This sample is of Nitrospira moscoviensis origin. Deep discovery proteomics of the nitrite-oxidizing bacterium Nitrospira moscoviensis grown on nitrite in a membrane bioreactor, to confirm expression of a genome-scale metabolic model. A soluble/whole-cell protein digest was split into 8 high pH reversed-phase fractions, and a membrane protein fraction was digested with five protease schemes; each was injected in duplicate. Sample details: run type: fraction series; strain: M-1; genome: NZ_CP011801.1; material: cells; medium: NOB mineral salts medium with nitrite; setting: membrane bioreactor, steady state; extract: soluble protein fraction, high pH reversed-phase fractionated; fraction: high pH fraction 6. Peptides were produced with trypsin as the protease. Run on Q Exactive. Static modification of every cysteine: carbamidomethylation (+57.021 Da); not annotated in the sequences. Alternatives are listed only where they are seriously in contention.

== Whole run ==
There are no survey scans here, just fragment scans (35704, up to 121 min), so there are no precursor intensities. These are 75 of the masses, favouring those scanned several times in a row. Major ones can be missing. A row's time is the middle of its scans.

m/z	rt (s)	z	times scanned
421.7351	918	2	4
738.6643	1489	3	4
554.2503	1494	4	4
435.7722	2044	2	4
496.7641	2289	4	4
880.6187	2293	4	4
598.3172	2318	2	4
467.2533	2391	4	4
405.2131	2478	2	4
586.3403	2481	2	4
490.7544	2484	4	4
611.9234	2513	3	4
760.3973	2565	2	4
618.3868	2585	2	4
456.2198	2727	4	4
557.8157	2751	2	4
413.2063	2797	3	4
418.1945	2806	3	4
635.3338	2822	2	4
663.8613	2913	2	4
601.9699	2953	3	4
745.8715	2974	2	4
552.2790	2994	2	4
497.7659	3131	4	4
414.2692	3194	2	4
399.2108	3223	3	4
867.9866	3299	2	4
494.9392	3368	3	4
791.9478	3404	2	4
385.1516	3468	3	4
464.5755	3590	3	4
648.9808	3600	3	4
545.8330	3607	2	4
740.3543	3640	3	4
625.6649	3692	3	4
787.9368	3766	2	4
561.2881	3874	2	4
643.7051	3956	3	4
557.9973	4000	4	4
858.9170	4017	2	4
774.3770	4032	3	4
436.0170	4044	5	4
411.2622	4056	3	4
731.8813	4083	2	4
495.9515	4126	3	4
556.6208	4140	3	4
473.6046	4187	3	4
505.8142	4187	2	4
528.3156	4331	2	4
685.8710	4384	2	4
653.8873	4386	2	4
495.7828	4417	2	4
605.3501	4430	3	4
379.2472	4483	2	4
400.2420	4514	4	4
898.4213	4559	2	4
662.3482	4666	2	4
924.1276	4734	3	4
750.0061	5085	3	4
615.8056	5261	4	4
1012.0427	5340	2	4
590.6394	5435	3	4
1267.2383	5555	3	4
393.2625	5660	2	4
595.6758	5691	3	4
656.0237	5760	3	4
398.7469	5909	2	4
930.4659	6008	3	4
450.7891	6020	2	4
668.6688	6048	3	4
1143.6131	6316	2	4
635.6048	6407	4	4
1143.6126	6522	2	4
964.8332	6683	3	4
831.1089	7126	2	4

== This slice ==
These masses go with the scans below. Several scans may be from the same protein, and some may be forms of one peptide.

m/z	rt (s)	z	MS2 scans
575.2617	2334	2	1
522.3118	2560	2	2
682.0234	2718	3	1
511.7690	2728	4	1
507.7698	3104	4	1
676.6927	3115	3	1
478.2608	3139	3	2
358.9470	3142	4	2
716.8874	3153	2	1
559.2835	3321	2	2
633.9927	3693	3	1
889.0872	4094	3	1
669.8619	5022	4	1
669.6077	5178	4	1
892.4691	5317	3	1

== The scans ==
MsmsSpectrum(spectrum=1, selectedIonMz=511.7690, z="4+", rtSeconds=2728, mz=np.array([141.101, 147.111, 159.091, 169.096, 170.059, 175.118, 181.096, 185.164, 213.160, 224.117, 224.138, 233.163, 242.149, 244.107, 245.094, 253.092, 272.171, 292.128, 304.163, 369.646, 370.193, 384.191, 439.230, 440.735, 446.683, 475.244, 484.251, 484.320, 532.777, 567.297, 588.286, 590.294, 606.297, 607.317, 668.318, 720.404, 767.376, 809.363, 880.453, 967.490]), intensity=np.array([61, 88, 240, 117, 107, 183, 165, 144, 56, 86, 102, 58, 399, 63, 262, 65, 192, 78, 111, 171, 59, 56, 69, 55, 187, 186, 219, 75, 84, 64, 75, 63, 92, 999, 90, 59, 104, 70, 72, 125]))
Peak labels: 141.101 (int PA-CO), 169.096 (int PA), 175.118 (y1), 185.164 (int VI-CO), 213.160 (int VI), 245.094 (int PM[+15.9949]), 304.163 (y5^2), 384.191 (b8^2), 439.230 (y3), 440.735 (b9^2), 475.244 (b10-H2O^2), 484.251 (b10^2), 532.777 (b11^2), 590.294 (y5-NH3), 606.297 (b12^2), 607.317 (y5), 668.318 (b7), 720.404 (y6), 767.376 (b8), 880.453 (b9), 967.490 (b10)
Sequence: KHGNSSGVISPM[+15.9949]ILPAYTR, probability 99%

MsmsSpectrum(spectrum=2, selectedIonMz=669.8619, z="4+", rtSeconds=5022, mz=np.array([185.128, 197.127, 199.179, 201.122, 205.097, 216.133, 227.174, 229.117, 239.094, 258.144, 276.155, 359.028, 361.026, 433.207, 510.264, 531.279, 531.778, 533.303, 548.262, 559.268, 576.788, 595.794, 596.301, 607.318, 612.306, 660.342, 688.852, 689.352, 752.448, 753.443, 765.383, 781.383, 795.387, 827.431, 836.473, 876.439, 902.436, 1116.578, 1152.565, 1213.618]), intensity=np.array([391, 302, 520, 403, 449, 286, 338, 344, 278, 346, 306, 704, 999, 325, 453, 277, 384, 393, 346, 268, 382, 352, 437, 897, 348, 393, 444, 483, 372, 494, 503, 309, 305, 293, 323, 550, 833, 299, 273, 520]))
Peak labels: 205.097 (b2), 433.207 (b4), 607.318 (y11^2), 688.852 (y12^2), 689.352 (y12^2 13C), 765.383 (y7), 876.439 (b8), 902.436 (y8), 1116.578 (y10), 1213.618 (y11)
Sequence: FGIDISKDPVLIYPTLHYQNGGVK picked at isotope +2, probability 90%

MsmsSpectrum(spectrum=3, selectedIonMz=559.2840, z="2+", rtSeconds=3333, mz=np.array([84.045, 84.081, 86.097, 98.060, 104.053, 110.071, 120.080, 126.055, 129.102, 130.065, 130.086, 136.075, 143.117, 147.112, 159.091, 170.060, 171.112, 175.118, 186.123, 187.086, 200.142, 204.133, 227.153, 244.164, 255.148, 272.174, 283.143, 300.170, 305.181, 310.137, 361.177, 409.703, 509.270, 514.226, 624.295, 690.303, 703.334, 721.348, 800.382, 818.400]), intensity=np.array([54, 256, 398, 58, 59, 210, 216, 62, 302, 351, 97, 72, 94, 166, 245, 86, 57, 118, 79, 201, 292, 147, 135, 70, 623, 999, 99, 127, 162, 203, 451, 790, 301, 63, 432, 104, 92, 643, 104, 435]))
Peak labels: 84.081 (immonium K-NH3), 86.097 (immonium L/I), 120.080 (immonium F), 129.102 (y1-H2O), 130.086 (y1-NH3), 147.112 (y1), 159.091 (immonium W), 186.123 (y2-H2O), 204.133 (y2), 272.174 (a2), 300.170 (b2), 305.181 (y3), 310.137 (int PPN[+0.9840]), 361.177 (y7^2), 409.703 (y8^2), 509.270 (y5), 514.226 (int PPN[+0.9840]GF), 624.295 (y6), 703.334 (y7-H2O), 721.348 (y7), 818.400 (y8)
Sequence: WLPPN[+0.9840]GFTGK, probability 98%

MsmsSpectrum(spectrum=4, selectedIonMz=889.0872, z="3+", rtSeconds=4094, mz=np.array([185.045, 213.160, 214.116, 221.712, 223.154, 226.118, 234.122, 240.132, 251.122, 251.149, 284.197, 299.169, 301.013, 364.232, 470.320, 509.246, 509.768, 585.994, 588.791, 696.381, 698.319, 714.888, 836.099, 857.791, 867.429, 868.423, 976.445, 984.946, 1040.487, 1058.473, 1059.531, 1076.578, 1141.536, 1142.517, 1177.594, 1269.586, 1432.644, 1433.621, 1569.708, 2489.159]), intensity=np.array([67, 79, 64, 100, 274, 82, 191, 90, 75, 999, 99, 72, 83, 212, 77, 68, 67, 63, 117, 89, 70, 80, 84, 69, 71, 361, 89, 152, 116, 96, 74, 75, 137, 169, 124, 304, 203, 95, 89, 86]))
Peak labels: 223.154 (a2), 251.149 (b2), 299.169 (int IQG), 364.232 (b3), 696.381 (b6), 698.319 (y5), 868.423 (y7), 976.445 (y18-NH3^2), 984.946 (y18^2), 1040.487 (y9), 1058.473 (y19^2), 1141.536 (y10), 1142.517 (y21-NH3^2), 1269.586 (y12), 1432.644 (y13), 1569.708 (y14)
Sequence: LHIQGFPTSNHYGATGDGLCLSYR picked at isotope +1, probability 90%

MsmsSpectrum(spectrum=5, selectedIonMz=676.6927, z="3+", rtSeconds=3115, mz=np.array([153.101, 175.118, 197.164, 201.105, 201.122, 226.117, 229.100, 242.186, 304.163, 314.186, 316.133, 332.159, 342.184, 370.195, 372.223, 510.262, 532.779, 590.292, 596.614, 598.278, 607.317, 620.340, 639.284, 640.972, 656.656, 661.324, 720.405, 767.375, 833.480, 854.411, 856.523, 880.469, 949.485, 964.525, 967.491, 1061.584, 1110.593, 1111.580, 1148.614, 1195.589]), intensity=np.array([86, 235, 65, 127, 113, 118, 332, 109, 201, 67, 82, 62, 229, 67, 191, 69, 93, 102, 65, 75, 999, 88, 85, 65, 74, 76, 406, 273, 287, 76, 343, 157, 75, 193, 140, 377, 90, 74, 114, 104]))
Compared with scan 1, the neutral mass is about 15.99 Da lighter. Recurring here: that scan's b8, b9, b10, b11^2, y1, y5, y5^2 and y6.
Peak labels: 175.118 (y1), 201.105 (int PM-CO), 201.122 (int IS), 229.100 (int PM), 304.163 (y5^2), 316.133 (int SPM), 332.159 (int PAY), 342.184 (int PMI), 510.262 (y4), 532.779 (b11^2), 590.292 (y5-NH3), 607.317 (y5), 720.405 (y6), 767.375 (b8), 833.480 (y7), 880.469 (b9), 949.485 (b10-H2O), 964.525 (y8), 967.491 (b10), 1061.584 (y9), 1148.614 (y10), 1195.589 (b12)
Sequence: KHGNSSGVISPMILPAYTR, probability 99%

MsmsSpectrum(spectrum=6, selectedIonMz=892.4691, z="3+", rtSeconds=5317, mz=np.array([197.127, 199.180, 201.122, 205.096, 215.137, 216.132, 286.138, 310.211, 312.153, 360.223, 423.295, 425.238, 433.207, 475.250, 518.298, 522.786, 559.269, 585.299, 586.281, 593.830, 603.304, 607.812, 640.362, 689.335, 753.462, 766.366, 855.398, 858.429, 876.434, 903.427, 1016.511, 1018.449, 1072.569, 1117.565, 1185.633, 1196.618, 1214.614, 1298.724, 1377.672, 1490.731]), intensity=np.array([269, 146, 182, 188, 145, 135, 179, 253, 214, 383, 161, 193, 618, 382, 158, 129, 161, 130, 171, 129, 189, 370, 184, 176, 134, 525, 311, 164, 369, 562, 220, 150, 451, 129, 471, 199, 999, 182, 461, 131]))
Peak labels: 197.127 (int PV), 201.122 (int IS), 205.096 (b2), 215.137 (int TL), 216.132 (int SK), 286.138 (int GID), 310.211 (int PVL), 312.153 (int DPV), 360.223 (y4), 423.295 (int PVLI), 425.238 (int DPVL), 433.207 (b4), 475.250 (y5), 586.281 (y6-NH3), 603.304 (y6), 607.812 (y11^2), 689.335 (y12^2), 766.366 (y7), 858.429 (b8-H2O), 876.434 (b8), 903.427 (y8), 1016.511 (y9), 1072.569 (b10), 1117.565 (y10), 1185.633 (b11), 1196.618 (y11-H2O), 1214.614 (y11), 1298.724 (b12), 1377.672 (y12), 1490.731 (y13)
Sequence: FGIDISKDPVLIYPTLHYQN[+0.9840]GGVK, probability 99%

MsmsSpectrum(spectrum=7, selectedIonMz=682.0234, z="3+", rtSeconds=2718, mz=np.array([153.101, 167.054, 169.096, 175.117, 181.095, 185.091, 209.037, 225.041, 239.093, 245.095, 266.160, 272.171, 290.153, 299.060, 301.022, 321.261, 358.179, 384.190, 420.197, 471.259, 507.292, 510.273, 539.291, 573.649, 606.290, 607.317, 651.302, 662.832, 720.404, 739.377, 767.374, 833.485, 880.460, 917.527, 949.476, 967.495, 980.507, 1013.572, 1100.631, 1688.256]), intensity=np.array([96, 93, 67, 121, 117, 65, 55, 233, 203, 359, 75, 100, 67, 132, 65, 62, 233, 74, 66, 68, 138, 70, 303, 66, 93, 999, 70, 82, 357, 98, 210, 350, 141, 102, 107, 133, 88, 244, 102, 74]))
Same neutral mass as scan 1, in a different charge state and at about the same time. Shared peaks include that scan's b8, b8^2, b9, b10, b12^2, y1, y5 and y6.
Peak labels: 169.096 (int PA), 175.117 (y1), 185.091 (int SP), 245.095 (int PM[+15.9949]), 266.160 (b2), 358.179 (int PM[+15.9949]I), 384.190 (b8^2), 420.197 (b4-NH3), 471.259 (int PM[+15.9949]IL), 507.292 (y9-CH4SO^2), 510.273 (y4), 539.291 (y9^2), 606.290 (b12^2), 607.317 (y5), 662.832 (b13^2), 720.404 (y6), 739.377 (a8), 767.374 (b8), 833.485 (y7), 880.460 (b9), 949.476 (b10-H2O), 967.495 (b10), 980.507 (y8), 1013.572 (y9-CH4SO)
Sequence: KHGNSSGVISPM[+15.9949]ILPAYTR, probability 99%

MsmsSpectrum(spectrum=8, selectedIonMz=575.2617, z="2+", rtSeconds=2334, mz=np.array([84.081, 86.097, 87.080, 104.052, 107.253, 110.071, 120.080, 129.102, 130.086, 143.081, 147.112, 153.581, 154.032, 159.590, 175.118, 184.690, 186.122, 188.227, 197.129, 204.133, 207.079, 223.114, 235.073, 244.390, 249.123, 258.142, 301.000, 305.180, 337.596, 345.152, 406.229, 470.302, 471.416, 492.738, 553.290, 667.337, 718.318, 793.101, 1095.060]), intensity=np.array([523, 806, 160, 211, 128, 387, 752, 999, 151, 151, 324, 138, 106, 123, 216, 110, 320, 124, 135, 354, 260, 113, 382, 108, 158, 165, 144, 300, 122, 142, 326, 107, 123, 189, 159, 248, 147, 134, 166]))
Peak labels: 84.081 (immonium K-NH3), 104.052 (immonium M), 120.080 (immonium F), 129.102 (y1-H2O), 130.086 (y1-NH3), 147.112 (y1), 186.122 (y2-H2O), 204.133 (y2), 207.079 (a2), 235.073 (b2), 305.180 (y3), 406.229 (y4), 492.738 (y9-H2O^2), 553.290 (y5), 667.337 (y6)
Sequence: M[+15.9949]SFTNFTTGK, probability 99%

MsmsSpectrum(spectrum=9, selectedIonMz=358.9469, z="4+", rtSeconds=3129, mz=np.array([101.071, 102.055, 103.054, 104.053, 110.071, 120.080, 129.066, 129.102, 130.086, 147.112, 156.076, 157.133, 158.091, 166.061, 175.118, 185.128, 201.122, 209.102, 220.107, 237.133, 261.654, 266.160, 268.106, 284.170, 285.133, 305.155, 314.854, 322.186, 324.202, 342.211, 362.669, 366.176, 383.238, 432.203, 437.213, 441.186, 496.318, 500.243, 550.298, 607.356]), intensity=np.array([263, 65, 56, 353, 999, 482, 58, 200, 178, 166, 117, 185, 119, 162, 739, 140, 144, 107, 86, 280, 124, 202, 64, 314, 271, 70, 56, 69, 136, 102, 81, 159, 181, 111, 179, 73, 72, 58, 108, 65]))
Peak labels: 101.071 (immonium Q), 104.053 (immonium M), 110.071 (immonium H), 129.102 (y1-H2O), 130.086 (y1-NH3), 147.112 (y1), 266.160 (y2-H2O), 284.170 (y2), 322.186 (int IHA), 366.176 (int DIH), 383.238 (y3), 437.213 (int DIHA), 496.318 (y4), 607.356 (y5-NH3)
Sequence: MDIHALQQIVHK, probability 90%

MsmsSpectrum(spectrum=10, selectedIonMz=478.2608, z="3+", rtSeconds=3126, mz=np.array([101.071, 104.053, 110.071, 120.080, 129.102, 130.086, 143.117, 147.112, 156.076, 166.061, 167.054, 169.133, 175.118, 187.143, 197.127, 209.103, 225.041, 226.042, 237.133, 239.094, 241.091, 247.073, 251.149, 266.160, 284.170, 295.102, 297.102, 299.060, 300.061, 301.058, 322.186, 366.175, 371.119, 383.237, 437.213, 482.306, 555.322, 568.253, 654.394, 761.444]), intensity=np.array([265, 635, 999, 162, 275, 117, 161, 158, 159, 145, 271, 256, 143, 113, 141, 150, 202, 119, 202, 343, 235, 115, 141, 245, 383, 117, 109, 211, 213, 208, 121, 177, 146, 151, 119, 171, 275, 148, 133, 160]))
Same neutral mass as scan 9, at another charge and at about the same time. The peaks in common include scan 9's y1, y2 and y3.
Peak labels: 101.071 (immonium Q), 104.053 (immonium M), 110.071 (immonium H), 129.102 (y1-H2O), 130.086 (y1-NH3), 147.112 (y1), 247.073 (b2), 266.160 (y2-H2O), 284.170 (y2), 322.186 (int IHA), 366.175 (int DIH), 383.237 (y3), 437.213 (int DIHA), 568.253 (b5)
Sequence: MDIHALQQIVHK, probability 90%

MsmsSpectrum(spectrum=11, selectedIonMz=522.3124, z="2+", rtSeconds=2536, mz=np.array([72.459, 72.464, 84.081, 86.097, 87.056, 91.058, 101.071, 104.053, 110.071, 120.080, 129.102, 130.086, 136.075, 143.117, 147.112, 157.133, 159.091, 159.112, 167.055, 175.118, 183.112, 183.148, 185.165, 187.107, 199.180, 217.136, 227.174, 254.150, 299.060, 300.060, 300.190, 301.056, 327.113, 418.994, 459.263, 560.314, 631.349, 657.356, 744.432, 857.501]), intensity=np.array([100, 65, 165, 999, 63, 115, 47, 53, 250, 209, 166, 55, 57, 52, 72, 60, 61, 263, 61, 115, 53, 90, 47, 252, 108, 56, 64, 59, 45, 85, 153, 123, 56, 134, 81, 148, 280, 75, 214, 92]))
Peak labels: 86.097 (immonium L/I), 159.112 (a2), 175.118 (y1), 187.107 (b2), 199.180 (int IL-CO), 227.174 (int IL), 300.190 (b3), 459.263 (y5), 560.314 (y6), 631.349 (y7), 744.432 (y8)
Sequence: SVILATGGIGR, probability 99%

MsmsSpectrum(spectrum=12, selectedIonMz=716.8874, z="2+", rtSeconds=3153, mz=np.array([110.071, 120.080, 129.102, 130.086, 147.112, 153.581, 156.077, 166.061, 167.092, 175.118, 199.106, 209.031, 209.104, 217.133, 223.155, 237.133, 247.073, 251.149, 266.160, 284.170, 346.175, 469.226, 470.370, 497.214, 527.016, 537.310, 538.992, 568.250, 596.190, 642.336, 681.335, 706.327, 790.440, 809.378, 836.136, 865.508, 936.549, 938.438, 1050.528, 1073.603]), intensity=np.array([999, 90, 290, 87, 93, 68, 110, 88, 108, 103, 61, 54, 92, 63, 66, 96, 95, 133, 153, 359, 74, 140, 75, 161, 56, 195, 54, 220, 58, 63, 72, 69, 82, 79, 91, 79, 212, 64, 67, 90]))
Same neutral mass as scan 10, at another charge and at about the same time. The peaks in common include scan 10's b2, b5, y1 and y2.
Peak labels: 110.071 (immonium H), 129.102 (y1-H2O), 130.086 (y1-NH3), 147.112 (y1), 223.155 (int IH-CO), 237.133 (int VH), 247.073 (b2), 251.149 (int IH), 266.160 (y2-H2O), 284.170 (y2), 469.226 (b8^2), 497.214 (b4), 537.310 (y9^2), 568.250 (b5), 681.335 (b6), 809.378 (b7), 865.508 (y7), 936.549 (y8), 1050.528 (b9), 1073.603 (y9)
Sequence: MDIHALQQIVHK, probability 99%

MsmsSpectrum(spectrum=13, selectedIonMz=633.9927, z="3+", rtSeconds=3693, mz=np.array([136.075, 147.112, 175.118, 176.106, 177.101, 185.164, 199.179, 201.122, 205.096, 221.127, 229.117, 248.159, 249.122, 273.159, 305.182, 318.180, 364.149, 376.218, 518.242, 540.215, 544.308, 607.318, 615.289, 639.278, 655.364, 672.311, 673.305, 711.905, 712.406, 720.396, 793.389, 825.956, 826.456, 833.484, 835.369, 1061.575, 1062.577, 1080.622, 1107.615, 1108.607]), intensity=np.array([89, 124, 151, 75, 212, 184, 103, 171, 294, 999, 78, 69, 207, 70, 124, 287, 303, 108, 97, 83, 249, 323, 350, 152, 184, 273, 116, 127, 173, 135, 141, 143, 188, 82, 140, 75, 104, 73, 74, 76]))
Compared with scan 5, the neutral mass is about 128.10 Da lighter. The peaks in common include scan 5's y1, y5, y6, y7 and y9. Moved by the same mass: that scan's b8 to 639.278 (b7 here).
Peak labels: 136.075 (immonium Y), 175.118 (y1), 540.215 (b6), 607.318 (y5), 639.278 (b7), 720.396 (y6), 833.484 (y7), 1061.575 (y9)
Sequence: HGNSSGVISPMILPAYTR, probability 90%
Looks chimeric with: TFDILVQDRPAVPAAGTK [z=3] - 147.112 (y1), 248.159 (y2), 249.122 (b2), 305.182 (y3), 364.149 (b3), 376.218 (y4), 544.308 (y6)

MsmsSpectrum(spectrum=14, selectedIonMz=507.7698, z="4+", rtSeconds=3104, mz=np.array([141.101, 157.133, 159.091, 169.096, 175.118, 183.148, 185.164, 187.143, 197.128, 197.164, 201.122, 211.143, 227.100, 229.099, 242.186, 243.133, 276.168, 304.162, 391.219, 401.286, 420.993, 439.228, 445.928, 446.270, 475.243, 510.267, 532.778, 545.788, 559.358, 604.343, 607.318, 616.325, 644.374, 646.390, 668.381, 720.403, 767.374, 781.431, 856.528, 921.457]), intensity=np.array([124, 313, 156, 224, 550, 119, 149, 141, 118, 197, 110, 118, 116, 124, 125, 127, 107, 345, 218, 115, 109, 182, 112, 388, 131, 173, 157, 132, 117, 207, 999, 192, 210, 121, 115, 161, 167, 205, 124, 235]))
Same neutral mass as scan 5, in a different charge state and at about the same time. Shared peaks include that scan's b8, b11^2, y1, y4, y5, y5^2 and y6.
Peak labels: 175.118 (y1), 276.168 (y2), 304.162 (y5^2), 439.228 (y3), 475.243 (b10-H2O^2), 510.267 (y4), 532.778 (b11^2), 607.318 (y5), 720.403 (y6), 767.374 (b8)
Sequence: KHGNSSGVISPMILPAYTR, probability 90%

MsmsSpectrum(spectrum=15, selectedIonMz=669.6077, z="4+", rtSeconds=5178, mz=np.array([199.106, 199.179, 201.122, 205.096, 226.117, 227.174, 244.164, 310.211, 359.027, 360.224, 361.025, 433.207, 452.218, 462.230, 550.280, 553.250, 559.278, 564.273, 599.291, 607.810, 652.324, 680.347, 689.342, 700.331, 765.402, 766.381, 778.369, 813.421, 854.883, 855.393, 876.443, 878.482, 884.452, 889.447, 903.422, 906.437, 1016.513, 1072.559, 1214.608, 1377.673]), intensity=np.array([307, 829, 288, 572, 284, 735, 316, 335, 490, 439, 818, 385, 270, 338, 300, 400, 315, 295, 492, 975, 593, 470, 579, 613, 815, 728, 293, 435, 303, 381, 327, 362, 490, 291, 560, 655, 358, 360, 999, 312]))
Same neutral mass as scan 6, at another charge, but 2 min earlier. Recurring here: that scan's b10, y4, y8, y9, y11, y11^2, y12 and y12^2.
Peak labels: 199.106 (int PT), 199.179 (int LI-CO), 201.122 (int IS), 205.096 (b2), 227.174 (int LI), 310.211 (int PVL), 360.224 (y4), 433.207 (b4), 452.218 (y8^2), 550.280 (y10-H2O^2), 559.278 (y10^2), 599.291 (y11-NH3^2), 607.810 (y11^2), 689.342 (y12^2), 876.443 (b8), 878.482 (b16-NH3^2), 903.422 (y8), 1016.513 (y9), 1072.559 (b10), 1214.608 (y11), 1377.673 (y12)
Sequence: FGIDISKDPVLIYPTLHYQN[+0.9840]GGVK, probability 85%

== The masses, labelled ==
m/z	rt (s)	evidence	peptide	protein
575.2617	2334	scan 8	M[+15.9949]SFTNFTTGK	Activator of Hsp90 ATPase 1 family protein (A0A0K2GB41)
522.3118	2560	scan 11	SVILATGGIGR	sdhA or nadB
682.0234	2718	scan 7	KHGNSSGVISPM[+15.9949]ILPAYTR	sdhA or nadB
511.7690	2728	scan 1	KHGNSSGVISPM[+15.9949]ILPAYTR	sdhA or nadB
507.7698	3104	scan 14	KHGNSSGVISPMILPAYTR	sdhA or nadB
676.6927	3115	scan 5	KHGNSSGVISPMILPAYTR	sdhA or nadB
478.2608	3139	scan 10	MDIHALQQIVHK	sdhA or nadB
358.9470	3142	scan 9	MDIHALQQIVHK	sdhA or nadB
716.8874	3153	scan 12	MDIHALQQIVHK	sdhA or nadB
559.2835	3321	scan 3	WLPPN[+0.9840]GFTGK	Activator of Hsp90 ATPase 1 family protein (A0A0K2GB41)
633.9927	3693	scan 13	HGNSSGVISPMILPAYTR	sdhA or nadB
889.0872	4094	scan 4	LHIQGFPTSNHYGATGDGLCLSYR picked at isotope +1	sdhA or nadB
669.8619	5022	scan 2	FGIDISKDPVLIYPTLHYQNGGVK picked at isotope +2	sdhA or nadB
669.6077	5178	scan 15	FGIDISKDPVLIYPTLHYQN[+0.9840]GGVK	sdhA or nadB
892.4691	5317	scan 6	FGIDISKDPVLIYPTLHYQN[+0.9840]GGVK	sdhA or nadB

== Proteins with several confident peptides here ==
- Scans 1, 2, 4, 5, 6, 7, 9, 10, 11, 12, 13, 14 and 15: 6 peptides of Succinate dehydrogenase/fumarate reductase, flavoprotein subunit (sdhA or nadB, A0A0K2G833). These scans cover residues 1-12, 265-299, 410-433 and 506-524 of its 527 residues.
- Scans 3 and 8: 2 peptides of Activator of Hsp90 ATPase 1 family protein (NITMOv2_1380, A0A0K2GB41). These scans cover residues 32-41 and 55-64 of its 148 residues.